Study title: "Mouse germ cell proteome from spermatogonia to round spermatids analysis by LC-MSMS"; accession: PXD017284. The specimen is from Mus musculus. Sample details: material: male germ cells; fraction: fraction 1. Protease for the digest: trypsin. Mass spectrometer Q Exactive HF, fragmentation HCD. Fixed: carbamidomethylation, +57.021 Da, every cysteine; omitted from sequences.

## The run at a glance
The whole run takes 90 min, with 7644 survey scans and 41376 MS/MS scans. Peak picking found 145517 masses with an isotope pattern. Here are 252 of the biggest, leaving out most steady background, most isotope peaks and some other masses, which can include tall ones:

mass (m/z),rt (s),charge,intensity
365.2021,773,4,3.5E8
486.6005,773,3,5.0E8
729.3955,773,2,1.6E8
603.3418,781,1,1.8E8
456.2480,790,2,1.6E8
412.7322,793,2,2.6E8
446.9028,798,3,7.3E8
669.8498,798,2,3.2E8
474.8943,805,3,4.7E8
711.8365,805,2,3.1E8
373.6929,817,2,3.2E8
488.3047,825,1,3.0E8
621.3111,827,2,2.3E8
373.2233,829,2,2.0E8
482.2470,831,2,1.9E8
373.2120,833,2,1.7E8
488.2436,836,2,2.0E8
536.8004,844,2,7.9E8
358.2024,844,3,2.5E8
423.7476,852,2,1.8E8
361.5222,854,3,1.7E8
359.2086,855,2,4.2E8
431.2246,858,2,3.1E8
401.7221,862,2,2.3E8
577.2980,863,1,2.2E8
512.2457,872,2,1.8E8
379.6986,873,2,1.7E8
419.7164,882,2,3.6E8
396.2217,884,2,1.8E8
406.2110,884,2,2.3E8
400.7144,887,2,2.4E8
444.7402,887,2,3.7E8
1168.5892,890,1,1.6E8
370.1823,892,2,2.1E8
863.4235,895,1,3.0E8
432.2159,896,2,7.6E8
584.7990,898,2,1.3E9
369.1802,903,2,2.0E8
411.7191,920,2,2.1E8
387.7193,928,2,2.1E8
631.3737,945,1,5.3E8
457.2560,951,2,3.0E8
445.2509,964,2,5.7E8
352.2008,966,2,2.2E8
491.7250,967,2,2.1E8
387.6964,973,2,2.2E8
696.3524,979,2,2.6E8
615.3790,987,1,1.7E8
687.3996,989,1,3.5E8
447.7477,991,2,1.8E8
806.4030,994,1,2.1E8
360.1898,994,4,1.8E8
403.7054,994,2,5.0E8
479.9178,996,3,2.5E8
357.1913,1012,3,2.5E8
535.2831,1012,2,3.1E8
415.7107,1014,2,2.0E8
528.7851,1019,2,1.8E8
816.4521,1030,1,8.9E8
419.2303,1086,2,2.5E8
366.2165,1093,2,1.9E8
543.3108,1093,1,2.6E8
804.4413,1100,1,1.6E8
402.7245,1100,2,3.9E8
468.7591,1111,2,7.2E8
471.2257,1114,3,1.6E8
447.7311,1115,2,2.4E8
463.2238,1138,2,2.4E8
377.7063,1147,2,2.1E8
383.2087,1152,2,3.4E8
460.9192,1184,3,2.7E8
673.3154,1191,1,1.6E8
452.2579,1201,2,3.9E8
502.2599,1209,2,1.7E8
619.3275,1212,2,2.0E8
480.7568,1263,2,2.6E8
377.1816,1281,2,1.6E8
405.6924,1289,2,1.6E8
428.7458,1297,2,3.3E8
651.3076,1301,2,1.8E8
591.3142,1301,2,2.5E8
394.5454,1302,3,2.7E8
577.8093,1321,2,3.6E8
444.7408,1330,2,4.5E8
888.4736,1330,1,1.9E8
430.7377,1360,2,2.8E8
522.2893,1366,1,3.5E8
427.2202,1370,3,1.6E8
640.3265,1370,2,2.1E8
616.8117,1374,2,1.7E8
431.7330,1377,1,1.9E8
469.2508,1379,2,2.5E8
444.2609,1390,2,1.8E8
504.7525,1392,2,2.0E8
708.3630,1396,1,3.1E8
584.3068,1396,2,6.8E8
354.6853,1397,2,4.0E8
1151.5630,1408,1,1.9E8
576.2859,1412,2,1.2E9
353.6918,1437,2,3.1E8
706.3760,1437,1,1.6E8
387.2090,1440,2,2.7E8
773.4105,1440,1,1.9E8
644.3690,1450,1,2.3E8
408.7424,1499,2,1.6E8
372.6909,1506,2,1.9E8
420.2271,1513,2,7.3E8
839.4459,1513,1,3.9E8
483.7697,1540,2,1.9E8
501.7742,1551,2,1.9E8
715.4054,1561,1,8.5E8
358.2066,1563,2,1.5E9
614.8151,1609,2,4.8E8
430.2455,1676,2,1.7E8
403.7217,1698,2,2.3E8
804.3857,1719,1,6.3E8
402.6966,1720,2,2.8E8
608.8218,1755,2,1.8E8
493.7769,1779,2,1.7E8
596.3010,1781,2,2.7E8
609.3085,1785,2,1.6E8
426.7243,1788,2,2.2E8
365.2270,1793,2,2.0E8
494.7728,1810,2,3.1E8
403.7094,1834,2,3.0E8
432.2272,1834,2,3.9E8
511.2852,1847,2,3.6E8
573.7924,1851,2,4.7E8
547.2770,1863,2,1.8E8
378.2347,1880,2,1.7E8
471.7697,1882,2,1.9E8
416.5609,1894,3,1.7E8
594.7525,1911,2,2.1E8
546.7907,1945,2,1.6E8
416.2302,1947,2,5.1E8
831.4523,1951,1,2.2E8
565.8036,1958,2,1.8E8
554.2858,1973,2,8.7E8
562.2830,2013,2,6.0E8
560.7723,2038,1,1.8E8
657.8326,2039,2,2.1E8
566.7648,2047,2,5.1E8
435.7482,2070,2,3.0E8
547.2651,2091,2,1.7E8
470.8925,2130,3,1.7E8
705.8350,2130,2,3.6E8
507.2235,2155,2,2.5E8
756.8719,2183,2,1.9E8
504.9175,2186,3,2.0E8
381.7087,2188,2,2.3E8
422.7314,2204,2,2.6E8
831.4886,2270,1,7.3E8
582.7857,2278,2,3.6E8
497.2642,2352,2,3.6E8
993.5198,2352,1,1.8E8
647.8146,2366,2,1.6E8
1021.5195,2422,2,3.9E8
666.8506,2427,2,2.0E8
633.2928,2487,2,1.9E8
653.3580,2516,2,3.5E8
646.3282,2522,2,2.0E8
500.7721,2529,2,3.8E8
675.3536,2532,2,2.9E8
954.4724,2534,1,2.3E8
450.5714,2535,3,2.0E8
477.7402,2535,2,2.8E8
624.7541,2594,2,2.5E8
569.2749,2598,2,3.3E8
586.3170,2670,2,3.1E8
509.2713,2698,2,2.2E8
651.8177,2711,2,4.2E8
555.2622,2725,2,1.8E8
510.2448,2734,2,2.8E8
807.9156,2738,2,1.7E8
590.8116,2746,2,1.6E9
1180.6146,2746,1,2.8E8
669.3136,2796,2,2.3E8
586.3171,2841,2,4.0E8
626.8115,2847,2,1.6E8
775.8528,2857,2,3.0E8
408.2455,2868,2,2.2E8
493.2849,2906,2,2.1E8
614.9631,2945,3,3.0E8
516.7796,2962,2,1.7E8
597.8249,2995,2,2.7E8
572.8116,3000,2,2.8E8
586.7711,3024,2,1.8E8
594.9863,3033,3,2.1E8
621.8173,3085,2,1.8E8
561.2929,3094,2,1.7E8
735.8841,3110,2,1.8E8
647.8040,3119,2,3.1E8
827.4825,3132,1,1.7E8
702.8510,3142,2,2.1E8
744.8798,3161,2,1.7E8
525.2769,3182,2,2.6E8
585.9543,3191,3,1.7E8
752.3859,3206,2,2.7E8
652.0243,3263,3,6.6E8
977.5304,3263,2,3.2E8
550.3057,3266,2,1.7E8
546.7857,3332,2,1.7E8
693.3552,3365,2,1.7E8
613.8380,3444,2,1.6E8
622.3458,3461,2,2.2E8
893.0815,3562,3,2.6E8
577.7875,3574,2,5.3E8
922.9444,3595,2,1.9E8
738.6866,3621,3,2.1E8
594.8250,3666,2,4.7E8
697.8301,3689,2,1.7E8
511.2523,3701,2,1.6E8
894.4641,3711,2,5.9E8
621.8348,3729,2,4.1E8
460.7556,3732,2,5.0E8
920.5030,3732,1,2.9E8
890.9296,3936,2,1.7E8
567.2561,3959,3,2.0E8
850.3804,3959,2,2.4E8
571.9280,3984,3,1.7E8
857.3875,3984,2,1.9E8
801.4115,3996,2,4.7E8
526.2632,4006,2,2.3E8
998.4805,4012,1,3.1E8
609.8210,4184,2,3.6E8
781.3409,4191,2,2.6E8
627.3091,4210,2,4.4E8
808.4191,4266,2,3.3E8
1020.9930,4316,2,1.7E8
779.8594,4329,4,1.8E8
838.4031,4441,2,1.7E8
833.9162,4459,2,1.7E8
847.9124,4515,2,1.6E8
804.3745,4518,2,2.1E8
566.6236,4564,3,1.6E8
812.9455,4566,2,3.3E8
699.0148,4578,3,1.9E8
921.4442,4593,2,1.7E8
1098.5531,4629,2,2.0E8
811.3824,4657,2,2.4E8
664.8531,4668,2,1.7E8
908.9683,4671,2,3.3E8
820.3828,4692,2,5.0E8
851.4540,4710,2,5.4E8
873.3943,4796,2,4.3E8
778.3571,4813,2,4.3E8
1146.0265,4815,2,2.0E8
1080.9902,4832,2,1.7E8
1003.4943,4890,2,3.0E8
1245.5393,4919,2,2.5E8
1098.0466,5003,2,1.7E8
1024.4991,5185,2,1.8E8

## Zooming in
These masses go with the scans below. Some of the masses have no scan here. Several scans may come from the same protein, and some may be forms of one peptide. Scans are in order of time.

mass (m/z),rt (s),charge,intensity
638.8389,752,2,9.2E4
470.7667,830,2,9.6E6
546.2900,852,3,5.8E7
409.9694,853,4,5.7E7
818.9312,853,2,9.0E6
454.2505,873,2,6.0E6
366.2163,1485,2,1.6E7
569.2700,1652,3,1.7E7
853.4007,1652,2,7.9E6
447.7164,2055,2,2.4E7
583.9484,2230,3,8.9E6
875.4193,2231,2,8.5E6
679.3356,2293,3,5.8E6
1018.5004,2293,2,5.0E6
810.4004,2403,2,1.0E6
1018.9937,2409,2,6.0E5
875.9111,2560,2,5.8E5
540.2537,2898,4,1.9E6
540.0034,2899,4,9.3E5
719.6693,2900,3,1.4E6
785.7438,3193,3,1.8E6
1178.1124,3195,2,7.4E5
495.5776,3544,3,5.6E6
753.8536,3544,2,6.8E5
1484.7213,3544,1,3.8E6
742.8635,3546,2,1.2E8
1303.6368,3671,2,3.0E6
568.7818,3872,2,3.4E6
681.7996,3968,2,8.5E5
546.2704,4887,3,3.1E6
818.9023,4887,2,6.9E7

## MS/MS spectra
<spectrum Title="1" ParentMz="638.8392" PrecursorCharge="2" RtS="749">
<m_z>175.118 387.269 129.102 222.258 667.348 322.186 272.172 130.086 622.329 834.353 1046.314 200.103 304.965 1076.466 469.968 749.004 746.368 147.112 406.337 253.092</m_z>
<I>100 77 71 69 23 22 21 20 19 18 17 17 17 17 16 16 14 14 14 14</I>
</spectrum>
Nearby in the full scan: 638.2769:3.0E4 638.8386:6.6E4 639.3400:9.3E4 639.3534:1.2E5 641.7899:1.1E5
First choice: unidentified

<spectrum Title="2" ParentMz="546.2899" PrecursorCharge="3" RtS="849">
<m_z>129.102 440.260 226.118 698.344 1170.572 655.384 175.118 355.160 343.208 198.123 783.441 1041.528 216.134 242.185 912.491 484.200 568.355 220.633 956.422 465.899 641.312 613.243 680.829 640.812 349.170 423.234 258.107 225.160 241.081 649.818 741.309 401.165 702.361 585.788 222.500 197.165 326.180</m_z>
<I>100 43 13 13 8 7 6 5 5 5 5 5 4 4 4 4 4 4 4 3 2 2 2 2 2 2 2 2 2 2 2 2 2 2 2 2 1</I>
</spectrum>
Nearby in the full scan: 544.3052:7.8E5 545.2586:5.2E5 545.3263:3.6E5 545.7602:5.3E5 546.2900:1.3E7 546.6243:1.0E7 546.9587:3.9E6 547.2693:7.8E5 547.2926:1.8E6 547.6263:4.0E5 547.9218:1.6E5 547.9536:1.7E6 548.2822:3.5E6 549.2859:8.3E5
First choice: LKPQEEEQSKPPAR
Confidence: confident
Protein: DNA ligase 1 (Lig1, P37913)
Matched peaks: 440.260 (y4), 226.118 (int. PQ), 698.344 (y12 2+), 1170.572 (y10), 655.384 (y6), 175.118 (y1), 355.160 (int. PQE), 343.208 (y3), 198.123 (int. PQ-CO), 783.441 (y7), 1041.528 (y9), 216.134 (int. SK), 242.185 (b2), 912.491 (y8), 484.200 (int. PQEE), 568.355 (y5), 220.633 (y4 2+), 465.899 (y12 3+), 641.312 (y11-H2O 2+ 13C), 613.243 (int. PQEEE), 640.812 (y11-H2O 2+), 423.234 (y4-NH3), 258.107 (int. QE), 225.160 (b2-NH3), 649.818 (y11 2+), 585.788 (y10 2+), 326.180 (y3-NH3)

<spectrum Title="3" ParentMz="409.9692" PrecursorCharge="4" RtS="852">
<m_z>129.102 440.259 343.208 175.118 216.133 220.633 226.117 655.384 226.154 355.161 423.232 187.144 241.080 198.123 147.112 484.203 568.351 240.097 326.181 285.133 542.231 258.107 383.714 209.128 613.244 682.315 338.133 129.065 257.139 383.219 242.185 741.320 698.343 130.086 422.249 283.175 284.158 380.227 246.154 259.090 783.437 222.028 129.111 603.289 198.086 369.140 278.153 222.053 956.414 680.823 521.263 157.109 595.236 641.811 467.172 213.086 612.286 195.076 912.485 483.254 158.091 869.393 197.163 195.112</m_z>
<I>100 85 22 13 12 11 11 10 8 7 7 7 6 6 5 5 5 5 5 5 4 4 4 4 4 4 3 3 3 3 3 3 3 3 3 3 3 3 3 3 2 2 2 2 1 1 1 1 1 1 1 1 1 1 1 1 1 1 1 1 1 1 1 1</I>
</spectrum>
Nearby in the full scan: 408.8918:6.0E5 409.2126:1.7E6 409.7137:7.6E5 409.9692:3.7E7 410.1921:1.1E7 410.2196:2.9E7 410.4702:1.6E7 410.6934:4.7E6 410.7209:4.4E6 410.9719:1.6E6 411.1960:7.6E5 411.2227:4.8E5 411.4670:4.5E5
Same neutral mass as scan 2, in a different charge state and at about the same time. Shared peaks include scan 2's y3, y4, y4 2+, y5, y6, y7, y8 and y12 2+.
First choice: LKPQEEEQSKPPAR
Confidence: confident
Protein: DNA ligase 1 (Lig1, P37913)
Matched peaks: 440.259 (y4), 343.208 (y3), 175.118 (y1), 216.133 (int. SK), 220.633 (y4 2+), 226.117 (int. PQ), 655.384 (y6), 226.154 (int. KP), 355.161 (int. PQE), 423.232 (y4-NH3), 241.080 (int. EE-H2O), 198.123 (int. PQ-CO), 484.203 (int. PQEE), 568.351 (y5), 240.097 (int. QE-H2O), 326.181 (y3-NH3), 258.107 (int. QE), 383.714 (y7-NH3 2+), 613.244 (int. PQEEE), 383.219 (y7-H2O 2+), 242.185 (b2), 698.343 (y12 2+), 422.249 (y4-H2O), 246.154 (y2), 259.090 (int. EE), 783.437 (y7), 129.111 (imm(R)), 521.263 (y9 2+), 157.109 (y1-H2O), 912.485 (y8), 483.254 (int. KPQE), 158.091 (y1-NH3), 195.112 (int. PP)

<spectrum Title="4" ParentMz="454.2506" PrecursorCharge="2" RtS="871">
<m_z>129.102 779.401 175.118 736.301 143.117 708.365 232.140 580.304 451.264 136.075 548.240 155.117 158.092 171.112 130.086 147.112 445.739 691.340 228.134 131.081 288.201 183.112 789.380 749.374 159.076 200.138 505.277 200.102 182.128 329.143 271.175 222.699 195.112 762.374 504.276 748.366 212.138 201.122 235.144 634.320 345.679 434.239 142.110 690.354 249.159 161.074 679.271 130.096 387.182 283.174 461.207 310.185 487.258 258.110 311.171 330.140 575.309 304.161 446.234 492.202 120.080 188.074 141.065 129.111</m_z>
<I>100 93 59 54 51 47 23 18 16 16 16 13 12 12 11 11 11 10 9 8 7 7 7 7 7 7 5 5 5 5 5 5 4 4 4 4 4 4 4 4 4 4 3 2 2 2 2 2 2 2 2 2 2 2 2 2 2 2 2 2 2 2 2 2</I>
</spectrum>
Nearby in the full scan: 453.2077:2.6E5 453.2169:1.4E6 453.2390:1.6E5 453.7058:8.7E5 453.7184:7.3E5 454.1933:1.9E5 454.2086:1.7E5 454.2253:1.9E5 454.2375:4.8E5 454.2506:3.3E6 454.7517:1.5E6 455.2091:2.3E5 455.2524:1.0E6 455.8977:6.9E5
First choice: KAQEYIR
Confidence: confident
Protein: Protein RRP5 homolog (Pdcd11, Q6NS46)
Matched peaks: 779.401 (y6), 175.118 (y1), 708.365 (y5), 580.304 (y4), 451.264 (y3), 136.075 (imm(Y)), 158.092 (y1-NH3), 445.739 (precursor-NH3 2+), 691.340 (y5-NH3), 288.201 (y2), 183.112 (b2-NH3), 200.138 (b2), 200.102 (int. AQ), 182.128 (b2-H2O), 329.143 (int. AQE), 271.175 (y2-NH3), 762.374 (y6-NH3), 345.679 (y5-H2O 2+), 434.239 (y3-NH3), 690.354 (y5-H2O), 310.185 (b3-H2O), 311.171 (b3-NH3), 129.111 (imm(R))

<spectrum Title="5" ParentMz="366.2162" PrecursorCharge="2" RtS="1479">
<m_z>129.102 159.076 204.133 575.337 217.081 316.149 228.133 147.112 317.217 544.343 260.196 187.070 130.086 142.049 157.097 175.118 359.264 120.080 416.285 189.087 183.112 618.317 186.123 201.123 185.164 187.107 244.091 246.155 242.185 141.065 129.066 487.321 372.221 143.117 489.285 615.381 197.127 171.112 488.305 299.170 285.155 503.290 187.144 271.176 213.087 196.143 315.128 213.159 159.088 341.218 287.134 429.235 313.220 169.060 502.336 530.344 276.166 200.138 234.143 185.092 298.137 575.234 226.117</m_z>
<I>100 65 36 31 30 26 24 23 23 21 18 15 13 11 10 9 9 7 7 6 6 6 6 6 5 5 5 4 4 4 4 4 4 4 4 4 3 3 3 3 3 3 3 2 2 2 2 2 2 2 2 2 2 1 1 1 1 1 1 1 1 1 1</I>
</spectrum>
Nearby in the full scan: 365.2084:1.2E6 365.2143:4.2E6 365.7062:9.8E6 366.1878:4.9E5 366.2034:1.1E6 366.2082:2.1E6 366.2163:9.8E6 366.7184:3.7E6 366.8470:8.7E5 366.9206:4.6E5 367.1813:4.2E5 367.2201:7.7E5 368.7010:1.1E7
First choice: GVSEVLK
Confidence: leaning
Could also be: GVSEVIK, doubtful
I/L variants: identical fragment masses.
Protein: DNA ligase 1 (Lig1, P37913) (or a close relative)
Matched peaks (first sequence): 129.102 (a2), 575.337 (y5), 316.149 (int. VSE), 147.112 (y1), 260.196 (y2), 130.086 (y1-NH3), 157.097 (b2), 359.264 (y3), 242.185 (y2-H2O), 488.305 (y4), 429.235 (int. SEVL), 298.137 (int. VSE-H2O), 226.117 (b3-H2O)

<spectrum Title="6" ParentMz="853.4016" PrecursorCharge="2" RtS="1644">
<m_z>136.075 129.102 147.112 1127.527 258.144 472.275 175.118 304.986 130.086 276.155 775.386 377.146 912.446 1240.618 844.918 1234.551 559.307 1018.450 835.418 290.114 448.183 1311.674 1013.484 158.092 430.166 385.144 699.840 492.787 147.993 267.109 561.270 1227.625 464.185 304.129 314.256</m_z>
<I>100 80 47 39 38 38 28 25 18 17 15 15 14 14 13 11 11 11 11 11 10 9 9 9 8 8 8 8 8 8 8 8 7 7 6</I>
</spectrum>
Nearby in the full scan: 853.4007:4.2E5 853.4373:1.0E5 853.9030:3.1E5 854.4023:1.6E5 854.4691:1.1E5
First choice: GSYSALNTHSESPVEK
Confidence: confident
Protein: Protein RRP5 homolog (Pdcd11, Q6NS46)
Matched peaks: 136.075 (imm(Y)), 129.102 (y1-H2O), 147.112 (y1), 1127.527 (y10), 258.144 (y2-H2O), 472.275 (y4), 130.086 (y1-NH3), 276.155 (y2), 775.386 (y7), 377.146 (b4-H2O), 912.446 (y8), 1240.618 (y11), 1234.551 (b12), 559.307 (y5), 1018.450 (b10), 290.114 (b3-H2O), 448.183 (b5-H2O), 1311.674 (y12), 1013.484 (y9), 699.840 (y13 2+), 561.270 (b6-H2O)

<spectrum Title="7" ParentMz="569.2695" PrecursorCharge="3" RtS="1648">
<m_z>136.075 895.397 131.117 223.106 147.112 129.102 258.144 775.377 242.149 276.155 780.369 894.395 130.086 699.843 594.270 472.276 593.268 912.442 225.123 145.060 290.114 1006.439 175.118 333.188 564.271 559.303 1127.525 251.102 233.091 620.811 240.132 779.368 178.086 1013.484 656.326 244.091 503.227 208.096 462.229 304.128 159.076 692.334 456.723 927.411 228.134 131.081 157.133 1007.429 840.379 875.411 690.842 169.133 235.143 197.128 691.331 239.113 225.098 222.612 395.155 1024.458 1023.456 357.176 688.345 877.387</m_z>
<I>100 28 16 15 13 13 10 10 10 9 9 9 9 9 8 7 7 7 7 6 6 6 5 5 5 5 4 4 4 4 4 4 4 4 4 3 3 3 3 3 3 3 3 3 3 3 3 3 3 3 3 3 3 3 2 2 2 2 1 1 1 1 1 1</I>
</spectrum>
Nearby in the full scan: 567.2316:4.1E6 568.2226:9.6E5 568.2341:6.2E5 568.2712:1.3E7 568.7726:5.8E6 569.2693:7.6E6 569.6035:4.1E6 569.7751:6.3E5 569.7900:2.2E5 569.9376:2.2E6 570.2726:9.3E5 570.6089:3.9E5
Same neutral mass as scan 6, in a different charge state and at about the same time. The peaks in common include that scan's y2, y4, y5, y7, y8, y9, y10 and y13 2+.
First choice: GSYSALNTHSESPVEK
Confidence: confident
Protein: Protein RRP5 homolog (Pdcd11, Q6NS46)
Matched peaks: 136.075 (imm(Y)), 223.106 (int. SY-CO), 147.112 (y1), 129.102 (y1-H2O), 258.144 (y2-H2O), 775.377 (y7), 276.155 (y2), 130.086 (y1-NH3), 699.843 (y13 2+), 472.276 (y4), 912.442 (y8), 145.060 (b2), 290.114 (b3-H2O), 564.271 (y10 2+), 559.303 (y5), 1127.525 (y10), 251.102 (int. SY), 233.091 (int. SY-H2O), 620.811 (y11 2+), 1013.484 (y9), 656.326 (y12 2+), 159.076 (int. SA), 456.723 (y8 2+), 228.134 (int. LN), 131.081 (int. SA-CO), 690.842 (y13-H2O 2+), 169.133 (int. PV-CO), 197.128 (int. PV), 691.331 (y13-NH3 2+), 239.113 (int. TH), 225.098 (int. HS), 395.155 (b4), 688.345 (y6)
Further peaks fit a co-eluting peptide: LQDSVMEASR, 2+, precursor 568.27. Ions: 175.118 (y1), 242.149 (b2), 333.188 (y3), 357.176 (b3), 462.229 (y4), 593.268 (y5), 692.334 (y6), 779.368 (y7), 894.395 (y8)

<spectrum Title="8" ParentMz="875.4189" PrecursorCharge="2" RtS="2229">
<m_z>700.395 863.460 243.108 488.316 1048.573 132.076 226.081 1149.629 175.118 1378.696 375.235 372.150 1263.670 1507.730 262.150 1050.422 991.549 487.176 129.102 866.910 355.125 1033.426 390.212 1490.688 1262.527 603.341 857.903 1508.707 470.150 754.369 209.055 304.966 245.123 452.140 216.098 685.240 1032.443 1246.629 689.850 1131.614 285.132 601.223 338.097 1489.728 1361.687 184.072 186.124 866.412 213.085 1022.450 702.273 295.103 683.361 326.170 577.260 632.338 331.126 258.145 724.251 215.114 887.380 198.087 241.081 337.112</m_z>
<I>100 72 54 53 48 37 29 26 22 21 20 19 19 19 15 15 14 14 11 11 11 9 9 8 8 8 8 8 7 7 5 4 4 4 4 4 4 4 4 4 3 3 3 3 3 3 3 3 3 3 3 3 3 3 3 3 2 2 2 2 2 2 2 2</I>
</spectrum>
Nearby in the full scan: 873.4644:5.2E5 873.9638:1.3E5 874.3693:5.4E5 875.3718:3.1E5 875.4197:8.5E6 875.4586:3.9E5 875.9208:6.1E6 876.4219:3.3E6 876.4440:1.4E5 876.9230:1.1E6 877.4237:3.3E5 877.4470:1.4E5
First choice: NQEDNTGKYPDIISR
Confidence: confident
Protein: DNA ligase 1 (Lig1, P37913)
Matched peaks: 700.395 (y6), 863.460 (y7), 243.108 (b2), 488.316 (y4), 1048.573 (y9), 226.081 (b2-NH3), 1149.629 (y10), 175.118 (y1), 1378.696 (y12), 375.235 (y3), 372.150 (b3), 1263.670 (y11), 1507.730 (y13), 262.150 (y2), 991.549 (y8), 487.176 (b4), 866.910 (precursor-NH3 2+), 355.125 (b3-NH3), 1033.426 (b9-NH3), 1262.527 (b11), 603.341 (y5), 470.150 (b4-NH3), 754.369 (y13 2+), 245.123 (y2-NH3), 216.098 (int. NT), 685.240 (b6-NH3), 1032.443 (b9-H2O), 1246.629 (y11-NH3), 689.850 (y12 2+), 1131.614 (y10-H2O), 601.223 (b5), 1489.728 (y13-H2O), 186.124 (int. GK), 866.412 (precursor-H2O 2+), 213.085 (int. PD), 702.273 (b6), 683.361 (y6-NH3), 326.170 (int. PDI), 632.338 (y11 2+), 331.126 (int. DNT), 215.114 (a2), 887.380 (b8), 198.087 (int. NT-H2O)

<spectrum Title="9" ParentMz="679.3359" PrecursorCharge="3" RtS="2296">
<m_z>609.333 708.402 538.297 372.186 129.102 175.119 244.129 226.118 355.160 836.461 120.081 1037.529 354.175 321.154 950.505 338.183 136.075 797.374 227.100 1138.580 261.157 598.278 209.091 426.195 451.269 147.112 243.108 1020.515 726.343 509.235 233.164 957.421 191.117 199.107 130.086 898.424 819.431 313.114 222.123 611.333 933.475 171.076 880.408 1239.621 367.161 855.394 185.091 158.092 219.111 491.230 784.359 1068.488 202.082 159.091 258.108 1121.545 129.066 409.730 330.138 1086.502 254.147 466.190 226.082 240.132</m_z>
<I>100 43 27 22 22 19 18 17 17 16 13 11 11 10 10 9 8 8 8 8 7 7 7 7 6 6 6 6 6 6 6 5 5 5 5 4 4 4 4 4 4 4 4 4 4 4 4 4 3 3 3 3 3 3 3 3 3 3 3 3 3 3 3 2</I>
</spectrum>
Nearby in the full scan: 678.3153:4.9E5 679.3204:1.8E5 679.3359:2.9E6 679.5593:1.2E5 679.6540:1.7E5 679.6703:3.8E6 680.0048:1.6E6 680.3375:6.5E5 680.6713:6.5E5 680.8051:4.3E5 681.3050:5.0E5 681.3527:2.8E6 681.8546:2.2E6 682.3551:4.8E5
First choice: DKQPEQATTSNQVASLYR
Confidence: confident
Protein: DNA ligase 1 (Lig1, P37913)
Matched peaks: 609.333 (y5), 708.402 (y6), 538.297 (y4), 372.186 (b3), 175.119 (y1), 244.129 (b2), 226.118 (b2-H2O), 355.160 (b3-NH3), 836.461 (y7), 1037.529 (y9), 354.175 (b3-H2O), 321.154 (y2-NH3), 950.505 (y8), 338.183 (y2), 136.075 (imm(Y)), 797.374 (b7), 227.100 (b2-NH3), 1138.580 (y10), 598.278 (b5), 426.195 (int. PEQA), 451.269 (y3), 243.108 (int. NQ), 1020.515 (y9-NH3), 726.343 (b6), 898.424 (b8), 819.431 (y7-NH3), 933.475 (y8-NH3), 880.408 (b8-H2O), 1239.621 (y11), 158.092 (y1-NH3), 491.230 (b9-H2O 2+), 1068.488 (b10-H2O), 202.082 (int. SN), 258.108 (int. EQ), 1121.545 (y10-NH3), 409.730 (y7-H2O 2+), 330.138 (int. SNQ), 1086.502 (b10)

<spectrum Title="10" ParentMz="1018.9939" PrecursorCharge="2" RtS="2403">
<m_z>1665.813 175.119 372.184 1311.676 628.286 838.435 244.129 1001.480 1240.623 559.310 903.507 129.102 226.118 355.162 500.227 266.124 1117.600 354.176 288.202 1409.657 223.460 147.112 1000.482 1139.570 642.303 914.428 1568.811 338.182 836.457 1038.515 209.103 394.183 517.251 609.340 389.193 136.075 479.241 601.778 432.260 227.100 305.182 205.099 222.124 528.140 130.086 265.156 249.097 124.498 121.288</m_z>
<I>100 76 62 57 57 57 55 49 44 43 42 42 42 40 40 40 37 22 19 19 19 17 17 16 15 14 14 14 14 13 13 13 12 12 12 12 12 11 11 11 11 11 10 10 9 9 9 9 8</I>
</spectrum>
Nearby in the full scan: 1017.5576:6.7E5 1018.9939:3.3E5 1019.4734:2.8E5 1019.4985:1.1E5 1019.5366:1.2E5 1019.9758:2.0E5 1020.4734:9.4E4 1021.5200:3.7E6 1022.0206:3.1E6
Relative to scan 9, the neutral mass is about 0.99 Da heavier. The peaks in common include that scan's b2, b3, y1, y2, y5 and y7. Moved by the same mass: that scan's y9 to 1038.515, y10 to 1139.570, y11 to 1240.623.
First choice: DKQPEQATTSN(deam)QVASLYR
Confidence: confident
Protein: DNA ligase 1 (Lig1, P37913)
Matched peaks: 1665.813 (y15), 175.119 (y1), 372.184 (b3), 1311.676 (y12), 244.129 (b2), 1240.623 (y11), 226.118 (b2-H2O), 355.162 (b3-NH3), 354.176 (b3-H2O), 1139.570 (y10), 338.182 (y2), 836.457 (y7), 1038.515 (y9), 609.340 (y5), 136.075 (imm(Y)), 227.100 (b2-NH3)

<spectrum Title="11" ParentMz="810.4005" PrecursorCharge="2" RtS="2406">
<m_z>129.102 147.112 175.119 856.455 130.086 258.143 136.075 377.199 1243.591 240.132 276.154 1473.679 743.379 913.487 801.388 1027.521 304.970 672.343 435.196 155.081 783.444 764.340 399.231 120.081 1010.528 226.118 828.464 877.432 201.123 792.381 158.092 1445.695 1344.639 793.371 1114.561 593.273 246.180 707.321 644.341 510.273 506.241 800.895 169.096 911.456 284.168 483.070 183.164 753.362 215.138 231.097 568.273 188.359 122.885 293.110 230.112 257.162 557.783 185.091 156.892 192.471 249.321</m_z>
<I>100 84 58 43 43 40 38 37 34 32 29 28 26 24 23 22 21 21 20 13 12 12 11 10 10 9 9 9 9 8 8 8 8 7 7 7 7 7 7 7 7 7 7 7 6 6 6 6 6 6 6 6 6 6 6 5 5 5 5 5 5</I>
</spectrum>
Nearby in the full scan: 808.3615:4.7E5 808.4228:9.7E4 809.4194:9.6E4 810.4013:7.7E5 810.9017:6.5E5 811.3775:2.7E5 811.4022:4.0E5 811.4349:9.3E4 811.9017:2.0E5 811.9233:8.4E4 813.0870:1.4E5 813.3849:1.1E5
First choice: RIESWALGNSETEK
Confidence: confident
Protein: Coiled-coil domain-containing protein 112 (Ccdc112, A0AUP1)
Matched peaks: 129.102 (y1-H2O), 147.112 (y1), 856.455 (b7), 130.086 (y1-NH3), 258.143 (y2-H2O), 377.199 (y3), 1243.591 (b11), 276.154 (y2), 1473.679 (b13), 743.379 (b6), 913.487 (b8), 801.388 (precursor-H2O 2+), 1027.521 (b9), 672.343 (b5), 764.340 (y7), 399.231 (b3), 828.464 (a7), 877.432 (y8), 1445.695 (y13-H2O), 1344.639 (b12), 1114.561 (b10), 593.273 (y5), 707.321 (y6), 506.241 (y4), 231.097 (int. ET), 557.783 (b10 2+)

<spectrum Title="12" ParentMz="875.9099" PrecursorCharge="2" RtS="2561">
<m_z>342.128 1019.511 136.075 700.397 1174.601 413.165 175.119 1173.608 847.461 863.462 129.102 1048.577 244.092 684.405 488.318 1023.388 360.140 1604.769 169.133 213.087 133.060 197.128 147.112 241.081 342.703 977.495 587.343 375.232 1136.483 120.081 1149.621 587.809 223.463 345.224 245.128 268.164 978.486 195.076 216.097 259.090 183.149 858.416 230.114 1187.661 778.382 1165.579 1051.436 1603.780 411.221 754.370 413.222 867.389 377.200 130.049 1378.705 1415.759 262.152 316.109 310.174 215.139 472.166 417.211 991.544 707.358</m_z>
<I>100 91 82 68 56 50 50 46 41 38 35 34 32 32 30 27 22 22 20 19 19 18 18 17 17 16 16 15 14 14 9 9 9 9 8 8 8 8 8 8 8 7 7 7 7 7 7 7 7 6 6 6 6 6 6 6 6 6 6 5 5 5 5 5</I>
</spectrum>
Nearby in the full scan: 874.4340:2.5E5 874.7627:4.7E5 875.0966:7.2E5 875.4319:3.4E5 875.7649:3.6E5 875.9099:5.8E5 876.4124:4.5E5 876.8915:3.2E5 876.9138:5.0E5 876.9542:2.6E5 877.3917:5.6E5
Compared with scan 8, the neutral mass is about 0.98 Da heavier. The peaks in common include scan 8's y4, y6, y7, y8, y9, y10, y12 and y13 2+. Shifted by that mass: that scan's b2 to 244.092.
First choice: N(deam)QEDNTGKYPDIISR
Confidence: fairly confident
Could also be: NQ(deam)EDNTGKYPDIISR, doubtful
These differ only in where the modification sits.
Protein: DNA ligase 1 (Lig1, P37913)
Matched peaks (first sequence): 136.075 (imm(Y)), 700.397 (y6), 175.119 (y1), 863.462 (y7), 1048.577 (y9), 244.092 (b2), 488.318 (y4), 375.232 (y3), 1149.621 (y10), 245.128 (y2-NH3), 216.097 (a2), 1051.436 (b9), 754.370 (y13 2+), 867.389 (precursor-NH3 2+), 1378.705 (y12), 262.152 (y2), 991.544 (y8)

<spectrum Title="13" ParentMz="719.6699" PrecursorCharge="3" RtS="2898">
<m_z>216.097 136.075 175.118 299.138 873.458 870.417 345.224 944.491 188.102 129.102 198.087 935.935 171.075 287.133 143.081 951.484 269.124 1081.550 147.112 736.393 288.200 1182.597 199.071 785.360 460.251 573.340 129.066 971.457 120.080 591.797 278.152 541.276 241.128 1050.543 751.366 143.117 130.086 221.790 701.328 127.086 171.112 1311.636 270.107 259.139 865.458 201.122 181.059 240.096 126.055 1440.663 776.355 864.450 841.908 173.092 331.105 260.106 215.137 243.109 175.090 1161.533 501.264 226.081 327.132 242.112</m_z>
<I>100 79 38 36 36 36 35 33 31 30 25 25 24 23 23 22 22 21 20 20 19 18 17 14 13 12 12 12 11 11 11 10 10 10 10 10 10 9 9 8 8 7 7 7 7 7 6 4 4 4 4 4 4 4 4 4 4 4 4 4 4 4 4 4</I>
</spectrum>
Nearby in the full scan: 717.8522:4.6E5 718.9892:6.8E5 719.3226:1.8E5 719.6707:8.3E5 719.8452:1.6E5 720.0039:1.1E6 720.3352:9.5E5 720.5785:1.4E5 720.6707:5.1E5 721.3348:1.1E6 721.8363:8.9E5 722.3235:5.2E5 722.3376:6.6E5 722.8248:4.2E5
First choice: NTAMGLEEETHAHYIDVAR
Confidence: confident
Protein: Serine/threonine-protein kinase SMG1 (Smg1, Q8BKX6)
Matched peaks: 216.097 (b2), 136.075 (imm(Y)), 175.118 (y1), 873.458 (y7), 870.417 (y15 2+), 345.224 (y3), 944.491 (y8), 188.102 (a2), 198.087 (b2-H2O), 935.935 (y16 2+), 287.133 (b3), 269.124 (b3-H2O), 1081.550 (y9), 736.393 (y6), 1182.597 (y10), 199.071 (b2-NH3), 785.360 (y13 2+), 460.251 (y4), 573.340 (y5), 971.457 (y17 2+), 591.797 (y10 2+), 541.276 (y9 2+), 143.117 (int. GL-CO), 171.112 (int. GL), 1311.636 (y11), 270.107 (b3-NH3), 259.139 (a3), 1440.663 (y12), 776.355 (y13-H2O 2+), 841.908 (y14 2+), 173.092 (int. TA), 260.106 (int. AMG)

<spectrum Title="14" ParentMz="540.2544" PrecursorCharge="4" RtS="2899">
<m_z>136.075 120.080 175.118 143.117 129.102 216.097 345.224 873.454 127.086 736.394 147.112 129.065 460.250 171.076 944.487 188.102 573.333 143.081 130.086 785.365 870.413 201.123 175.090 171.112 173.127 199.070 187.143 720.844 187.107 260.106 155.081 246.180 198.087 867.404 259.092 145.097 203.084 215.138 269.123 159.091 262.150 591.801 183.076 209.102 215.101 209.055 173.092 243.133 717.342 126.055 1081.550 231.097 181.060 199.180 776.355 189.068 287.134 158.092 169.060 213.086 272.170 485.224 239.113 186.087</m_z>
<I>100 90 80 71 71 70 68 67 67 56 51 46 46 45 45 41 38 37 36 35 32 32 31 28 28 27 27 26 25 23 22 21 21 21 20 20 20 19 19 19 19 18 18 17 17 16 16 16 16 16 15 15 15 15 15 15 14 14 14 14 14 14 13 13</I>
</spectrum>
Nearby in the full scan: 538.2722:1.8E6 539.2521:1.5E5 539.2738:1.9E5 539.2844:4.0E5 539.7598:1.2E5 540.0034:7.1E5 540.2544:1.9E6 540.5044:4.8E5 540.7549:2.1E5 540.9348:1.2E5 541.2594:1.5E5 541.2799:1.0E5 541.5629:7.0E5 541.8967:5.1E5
First choice: NTAMGLEEETHAHYIDVAR as its M+1 isotope
Confidence: confident
Protein: Serine/threonine-protein kinase SMG1 (Smg1, Q8BKX6)
Matched peaks: 136.075 (imm(Y)), 175.118 (y1), 143.117 (int. GL-CO), 216.097 (b2), 345.224 (y3), 873.454 (y7), 736.394 (y6), 460.250 (y4), 944.487 (y8), 188.102 (a2), 573.333 (y5), 785.365 (y13 2+), 870.413 (y15 2+), 175.090 (int. AM-CO), 171.112 (int. GL), 199.070 (b2-NH3), 720.844 (y12 2+), 187.107 (int. DV-CO), 260.106 (int. AMG), 155.081 (int. TA-H2O), 198.087 (b2-H2O), 259.092 (int. EE), 145.097 (int. TA-CO), 203.084 (int. AM), 215.138 (int. LE-CO), 269.123 (b3-H2O), 591.801 (y10 2+), 209.102 (int. HA), 215.101 (int. DV), 173.092 (int. TA), 243.133 (int. LE), 1081.550 (y9), 231.097 (int. ET), 776.355 (y13-H2O 2+), 189.068 (int. MG), 287.134 (b3), 158.092 (y1-NH3), 213.086 (int. ET-H2O), 239.113 (int. TH)

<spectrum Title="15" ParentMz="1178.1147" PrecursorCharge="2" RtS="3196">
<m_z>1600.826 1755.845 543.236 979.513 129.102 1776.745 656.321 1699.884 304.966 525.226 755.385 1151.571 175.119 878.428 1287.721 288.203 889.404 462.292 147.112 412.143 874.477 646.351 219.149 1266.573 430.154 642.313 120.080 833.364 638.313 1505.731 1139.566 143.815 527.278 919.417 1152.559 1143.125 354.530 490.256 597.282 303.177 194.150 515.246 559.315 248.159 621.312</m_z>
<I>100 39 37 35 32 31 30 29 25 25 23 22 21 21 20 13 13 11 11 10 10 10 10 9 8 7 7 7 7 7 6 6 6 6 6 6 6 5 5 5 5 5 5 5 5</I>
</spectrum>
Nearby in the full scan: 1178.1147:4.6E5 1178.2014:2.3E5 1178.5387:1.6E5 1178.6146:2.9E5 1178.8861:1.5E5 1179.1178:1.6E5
First choice: EGDQLIVPSEPTKSPESVTLTK
Confidence: fairly confident
Protein: DNA ligase 1 (Lig1, P37913)
Matched peaks: 1600.826 (y15), 543.236 (b5), 129.102 (y1-H2O), 656.321 (b6), 1699.884 (y16), 525.226 (b5-H2O), 755.385 (b7), 1287.721 (y12), 462.292 (y4), 147.112 (y1), 412.143 (b4-H2O), 874.477 (y8), 430.154 (b4), 638.313 (b6-H2O), 515.246 (a5), 248.159 (y2)

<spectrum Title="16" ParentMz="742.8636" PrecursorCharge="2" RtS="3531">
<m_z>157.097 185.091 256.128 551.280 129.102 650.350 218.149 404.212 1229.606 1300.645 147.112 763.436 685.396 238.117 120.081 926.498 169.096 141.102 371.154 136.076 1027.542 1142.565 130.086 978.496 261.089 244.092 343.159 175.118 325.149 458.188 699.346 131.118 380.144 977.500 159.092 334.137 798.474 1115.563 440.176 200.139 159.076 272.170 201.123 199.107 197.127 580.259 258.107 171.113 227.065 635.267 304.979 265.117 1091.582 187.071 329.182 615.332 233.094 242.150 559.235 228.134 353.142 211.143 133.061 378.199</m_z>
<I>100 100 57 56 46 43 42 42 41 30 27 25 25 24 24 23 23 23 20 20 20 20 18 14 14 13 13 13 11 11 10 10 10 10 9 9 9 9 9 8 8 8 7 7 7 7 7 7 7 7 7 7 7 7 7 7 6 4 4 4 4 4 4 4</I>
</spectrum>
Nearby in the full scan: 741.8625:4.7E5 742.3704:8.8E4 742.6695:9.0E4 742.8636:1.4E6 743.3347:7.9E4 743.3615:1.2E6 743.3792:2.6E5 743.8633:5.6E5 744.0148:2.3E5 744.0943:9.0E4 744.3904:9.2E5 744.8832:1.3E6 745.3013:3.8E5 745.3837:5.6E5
First choice: SPASDTYIVFGEAK
Confidence: confident
Protein: Nascent polypeptide-associated complex subunit alpha (Naca, Q60817)
Matched peaks: 157.097 (a2), 185.091 (b2), 256.128 (b3), 551.280 (y5), 129.102 (y1-H2O), 650.350 (y6), 218.149 (y2), 404.212 (y4), 1229.606 (y11), 1300.645 (y12), 147.112 (y1), 763.436 (y7), 238.117 (b3-H2O), 120.081 (imm(F)), 926.498 (y8), 169.096 (int. PA), 141.102 (int. PA-CO), 371.154 (int. PASD), 136.076 (imm(Y)), 1027.542 (y9), 1142.565 (y10), 130.086 (y1-NH3), 343.159 (b4), 325.149 (b4-H2O), 458.188 (b5), 699.346 (y13 2+), 380.144 (int. DTY), 334.137 (int. FGE), 440.176 (b5-H2O), 200.139 (y2-H2O), 159.076 (int. AS), 201.123 (y2-NH3), 258.107 (int. GEA), 635.267 (int. PASDTY), 265.117 (int. TY), 187.071 (int. GE), 329.182 (y3-H2O), 559.235 (b6), 228.134 (a3), 378.199 (int. TYI)

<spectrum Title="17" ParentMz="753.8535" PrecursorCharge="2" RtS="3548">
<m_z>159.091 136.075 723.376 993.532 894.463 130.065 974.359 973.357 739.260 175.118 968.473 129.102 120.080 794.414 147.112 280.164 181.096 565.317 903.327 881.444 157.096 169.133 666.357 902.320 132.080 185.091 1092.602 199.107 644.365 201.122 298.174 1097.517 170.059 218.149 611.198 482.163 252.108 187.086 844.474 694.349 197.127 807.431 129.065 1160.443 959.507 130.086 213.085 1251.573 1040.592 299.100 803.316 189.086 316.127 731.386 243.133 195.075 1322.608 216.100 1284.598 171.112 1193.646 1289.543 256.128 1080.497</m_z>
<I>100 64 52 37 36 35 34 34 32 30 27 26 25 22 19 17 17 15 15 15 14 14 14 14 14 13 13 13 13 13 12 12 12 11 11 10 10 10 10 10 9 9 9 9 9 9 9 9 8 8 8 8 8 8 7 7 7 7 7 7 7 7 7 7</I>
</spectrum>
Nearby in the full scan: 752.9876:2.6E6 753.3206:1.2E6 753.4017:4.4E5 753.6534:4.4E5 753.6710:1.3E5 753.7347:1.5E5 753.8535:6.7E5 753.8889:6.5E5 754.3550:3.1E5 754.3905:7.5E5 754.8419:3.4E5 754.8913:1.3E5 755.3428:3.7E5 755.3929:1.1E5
First choice: SPASDTYIVFGEAK and a sodium ion in place of a proton (+21.982 Da), position not fixed by the fragments
Confidence: tentative
Protein: Nascent polypeptide-associated complex subunit alpha (Naca, Q60817), if the peptide is right
Matched peaks: 136.075 (imm(Y)), 129.102 (y1-H2O), 120.080 (imm(F)), 147.112 (y1), 157.096 (a2), 185.091 (b2), 201.122 (y2-NH3), 218.149 (y2), 130.086 (y1-NH3), 1251.573 (y11), 1322.608 (y12), 256.128 (b3)

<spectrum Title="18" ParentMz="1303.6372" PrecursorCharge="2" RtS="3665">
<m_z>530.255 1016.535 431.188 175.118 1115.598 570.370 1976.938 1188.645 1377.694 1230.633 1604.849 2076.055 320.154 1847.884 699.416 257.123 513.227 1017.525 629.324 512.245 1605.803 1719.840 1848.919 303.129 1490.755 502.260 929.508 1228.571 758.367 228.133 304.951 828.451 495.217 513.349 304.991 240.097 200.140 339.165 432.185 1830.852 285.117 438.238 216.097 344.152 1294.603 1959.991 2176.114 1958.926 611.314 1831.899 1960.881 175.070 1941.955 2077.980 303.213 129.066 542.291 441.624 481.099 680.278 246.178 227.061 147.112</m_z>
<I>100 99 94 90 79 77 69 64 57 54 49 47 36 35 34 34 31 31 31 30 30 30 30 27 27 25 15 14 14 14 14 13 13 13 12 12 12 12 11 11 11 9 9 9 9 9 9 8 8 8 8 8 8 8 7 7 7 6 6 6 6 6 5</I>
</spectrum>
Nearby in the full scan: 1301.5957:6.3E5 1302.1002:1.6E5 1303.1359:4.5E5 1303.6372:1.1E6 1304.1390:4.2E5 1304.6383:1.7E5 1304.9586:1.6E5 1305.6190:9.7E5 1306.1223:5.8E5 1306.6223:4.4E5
First choice: SSQQVVEQDNLFDVSTEEGPIKR as its M+1 isotope
Confidence: confident
Protein: Protein RRP5 homolog (Pdcd11, Q6NS46)
Matched peaks: 530.255 (b5), 1016.535 (y9), 431.188 (b4), 175.118 (y1), 1115.598 (y10), 570.370 (y5), 1976.938 (y17), 1377.694 (y12), 1230.633 (y11), 1847.884 (y16), 699.416 (y6), 257.123 (int. QQ), 513.227 (b5-NH3), 629.324 (b6), 512.245 (b5-H2O), 1719.840 (y15), 303.129 (b3), 502.260 (a5), 929.508 (y8), 1228.571 (b11), 758.367 (b7), 228.133 (int. QV), 828.451 (y7), 513.349 (y4), 200.140 (int. QV-CO), 285.117 (b3-H2O), 216.097 (int. SQ), 1958.926 (y17-H2O), 611.314 (b6-H2O), 175.070 (b2), 303.213 (y2)

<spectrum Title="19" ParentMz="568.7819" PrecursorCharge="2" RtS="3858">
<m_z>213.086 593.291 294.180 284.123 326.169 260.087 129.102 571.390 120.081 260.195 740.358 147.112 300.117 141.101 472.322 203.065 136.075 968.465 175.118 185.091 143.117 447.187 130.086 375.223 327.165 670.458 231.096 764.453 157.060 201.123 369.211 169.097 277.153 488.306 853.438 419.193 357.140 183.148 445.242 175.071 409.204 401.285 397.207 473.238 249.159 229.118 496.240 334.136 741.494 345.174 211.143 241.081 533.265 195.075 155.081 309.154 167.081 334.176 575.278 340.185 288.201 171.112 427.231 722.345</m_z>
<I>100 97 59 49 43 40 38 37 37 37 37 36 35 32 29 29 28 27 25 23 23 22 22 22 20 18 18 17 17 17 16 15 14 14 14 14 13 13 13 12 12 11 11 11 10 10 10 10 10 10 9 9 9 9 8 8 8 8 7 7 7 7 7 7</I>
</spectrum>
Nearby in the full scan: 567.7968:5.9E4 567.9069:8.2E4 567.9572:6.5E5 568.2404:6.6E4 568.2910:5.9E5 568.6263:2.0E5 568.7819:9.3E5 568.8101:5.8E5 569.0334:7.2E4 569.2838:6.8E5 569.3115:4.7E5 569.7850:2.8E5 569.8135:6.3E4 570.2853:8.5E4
First choice: APDLFPSDFK
Confidence: confident
Protein: Transcription initiation factor IIB (Gtf2b, P62915)
Matched peaks: 593.291 (y5), 294.180 (y2), 284.123 (b3), 326.169 (int. PDL), 129.102 (y1-H2O), 120.081 (imm(F)), 740.358 (y6), 147.112 (y1), 300.117 (int. PSD), 141.101 (a2), 968.465 (y8), 447.187 (int. FPSD), 130.086 (y1-NH3), 369.211 (a4), 169.097 (b2), 277.153 (y2-NH3), 853.438 (y7), 445.242 (int. LFPS), 409.204 (y3), 397.207 (b4), 473.238 (int. PDLF), 496.240 (y4), 533.265 (y9 2+), 575.278 (y5-H2O), 427.231 (y7 2+), 722.345 (y6-H2O)

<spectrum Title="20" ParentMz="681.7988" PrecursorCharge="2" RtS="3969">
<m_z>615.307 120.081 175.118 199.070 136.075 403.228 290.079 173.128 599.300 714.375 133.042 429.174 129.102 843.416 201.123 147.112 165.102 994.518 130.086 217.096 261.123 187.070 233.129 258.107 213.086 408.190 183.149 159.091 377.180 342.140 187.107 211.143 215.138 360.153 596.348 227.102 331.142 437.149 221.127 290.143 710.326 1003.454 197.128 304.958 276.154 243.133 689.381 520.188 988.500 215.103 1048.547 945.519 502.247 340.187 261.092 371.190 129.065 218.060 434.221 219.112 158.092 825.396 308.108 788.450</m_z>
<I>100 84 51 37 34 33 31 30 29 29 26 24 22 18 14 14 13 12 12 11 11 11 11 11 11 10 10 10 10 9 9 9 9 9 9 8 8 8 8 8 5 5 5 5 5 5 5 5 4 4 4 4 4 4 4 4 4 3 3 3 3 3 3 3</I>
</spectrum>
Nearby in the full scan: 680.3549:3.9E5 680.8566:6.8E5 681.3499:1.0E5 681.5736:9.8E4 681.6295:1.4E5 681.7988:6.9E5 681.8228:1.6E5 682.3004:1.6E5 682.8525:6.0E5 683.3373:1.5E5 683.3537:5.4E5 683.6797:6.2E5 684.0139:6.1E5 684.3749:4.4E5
First choice: (pyro)-QTFCEVPDLDR
Confidence: confident
Protein: DNA ligase 1 (Lig1, P37913)
Matched peaks: 615.307 (y5), 120.081 (imm(F)), 175.118 (y1), 403.228 (y3), 290.079 (int. CE), 714.375 (y6), 133.042 (imm(C(cam))), 843.416 (y7), 213.086 (b2), 342.140 (b3-H2O), 360.153 (b3), 437.149 (int. FCE), 290.143 (y2), 1003.454 (y8), 197.128 (int. VP), 520.188 (b4), 158.092 (y1-NH3), 308.108 (int. FC)

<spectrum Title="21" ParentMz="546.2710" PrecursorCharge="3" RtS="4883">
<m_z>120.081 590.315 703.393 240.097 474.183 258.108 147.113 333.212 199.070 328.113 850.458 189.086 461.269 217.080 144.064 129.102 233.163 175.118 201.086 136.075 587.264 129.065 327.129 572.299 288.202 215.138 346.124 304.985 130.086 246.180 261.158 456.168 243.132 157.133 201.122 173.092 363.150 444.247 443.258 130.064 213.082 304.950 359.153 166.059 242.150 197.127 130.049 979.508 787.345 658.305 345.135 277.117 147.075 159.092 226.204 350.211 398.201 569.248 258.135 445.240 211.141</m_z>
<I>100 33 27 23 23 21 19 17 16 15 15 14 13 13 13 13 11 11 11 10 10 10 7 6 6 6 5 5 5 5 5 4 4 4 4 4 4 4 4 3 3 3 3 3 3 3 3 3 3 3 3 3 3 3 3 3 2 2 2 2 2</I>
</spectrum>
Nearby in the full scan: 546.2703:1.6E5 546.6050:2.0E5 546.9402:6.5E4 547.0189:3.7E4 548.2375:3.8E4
First choice: DTEQIAEFLEQSVK
Confidence: confident
Protein: DNA ligase 1 (Lig1, P37913)
Matched peaks: 120.081 (imm(F)), 590.315 (y5), 703.393 (y6), 240.097 (int. EQ-H2O), 474.183 (b4), 258.108 (int. EQ), 147.113 (y1), 333.212 (y3), 199.070 (b2-H2O), 328.113 (b3-H2O), 850.458 (y7), 189.086 (a2), 461.269 (y4), 217.080 (b2), 129.102 (y1-H2O), 233.163 (int. FL-CO), 201.086 (int. AE), 587.264 (b5), 572.299 (y5-H2O), 215.138 (int. LE-CO), 346.124 (b3), 130.086 (y1-NH3), 246.180 (y2), 261.158 (int. FL), 456.168 (b4-H2O), 243.132 (int. LE), 173.092 (int. AE-CO), 444.247 (y4-NH3), 443.258 (y4-H2O), 359.153 (int. TEQ), 242.150 (int. QI), 979.508 (y8), 787.345 (b7), 658.305 (b6), 277.117 (int. EF), 569.248 (b5-H2O)

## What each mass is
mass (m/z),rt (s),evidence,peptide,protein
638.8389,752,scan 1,not assigned,-
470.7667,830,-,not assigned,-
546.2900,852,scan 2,LKPQEEEQSKPPAR,Lig1
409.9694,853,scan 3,LKPQEEEQSKPPAR,Lig1
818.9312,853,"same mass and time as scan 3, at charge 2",LKPQEEEQSKPPAR,Lig1
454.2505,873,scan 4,KAQEYIR,Pdcd11
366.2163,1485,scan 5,GVSEVLK (I or L uncertain),Lig1 (or a close relative)
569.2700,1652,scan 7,GSYSALNTHSESPVEK,Pdcd11
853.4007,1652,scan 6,GSYSALNTHSESPVEK,Pdcd11
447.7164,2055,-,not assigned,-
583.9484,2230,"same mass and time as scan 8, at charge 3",NQEDNTGKYPDIISR,Lig1
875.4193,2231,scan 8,NQEDNTGKYPDIISR,Lig1
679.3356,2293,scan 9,DKQPEQATTSNQVASLYR,Lig1
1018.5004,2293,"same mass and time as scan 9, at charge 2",DKQPEQATTSNQVASLYR,Lig1
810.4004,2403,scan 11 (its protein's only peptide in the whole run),RIESWALGNSETEK,Ccdc112 (rests on one peptide)
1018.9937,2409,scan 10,DKQPEQATTSN(deam)QVASLYR,Lig1
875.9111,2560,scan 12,N(deam)QEDNTGKYPDIISR (site uncertain),Lig1
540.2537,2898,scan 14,NTAMGLEEETHAHYIDVAR as its M+1 isotope,Smg1
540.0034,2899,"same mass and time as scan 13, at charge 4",NTAMGLEEETHAHYIDVAR,Smg1
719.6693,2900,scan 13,NTAMGLEEETHAHYIDVAR,Smg1
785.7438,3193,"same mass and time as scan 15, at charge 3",EGDQLIVPSEPTKSPESVTLTK,Lig1
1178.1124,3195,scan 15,EGDQLIVPSEPTKSPESVTLTK,Lig1
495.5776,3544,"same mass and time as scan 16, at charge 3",SPASDTYIVFGEAK,Naca
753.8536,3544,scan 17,"SPASDTYIVFGEAK plus a sodium ion in place of a proton (+21.982 Da), site not determined (only a guess)","Naca, if the peptide is right"
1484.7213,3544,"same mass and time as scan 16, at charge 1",SPASDTYIVFGEAK,Naca
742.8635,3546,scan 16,SPASDTYIVFGEAK,Naca
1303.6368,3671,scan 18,SSQQVVEQDNLFDVSTEEGPIKR as its M+1 isotope,Pdcd11
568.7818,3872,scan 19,APDLFPSDFK,Gtf2b
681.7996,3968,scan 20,(pyro)-QTFCEVPDLDR,Lig1
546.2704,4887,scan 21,DTEQIAEFLEQSVK,Lig1
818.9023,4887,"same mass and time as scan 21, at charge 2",DTEQIAEFLEQSVK,Lig1

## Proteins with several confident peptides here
- Scans 2, 3, 5, 8, 9, 10, 12, 15, 20 and 21: 7 peptides of DNA ligase 1 (Lig1, P37913). These scans cover residues 175-196, 209-222, 503-513, 548-554, 588-602, 701-714 and 879-896 of its 916 residues. 1 of the peptides could also come from a close relative.
- Scans 4, 6, 7 and 18: 3 peptides of Protein RRP5 homolog (Pdcd11, Q6NS46). These scans cover residues 22-44, 219-225 and 1138-1153 of its 1862 residues.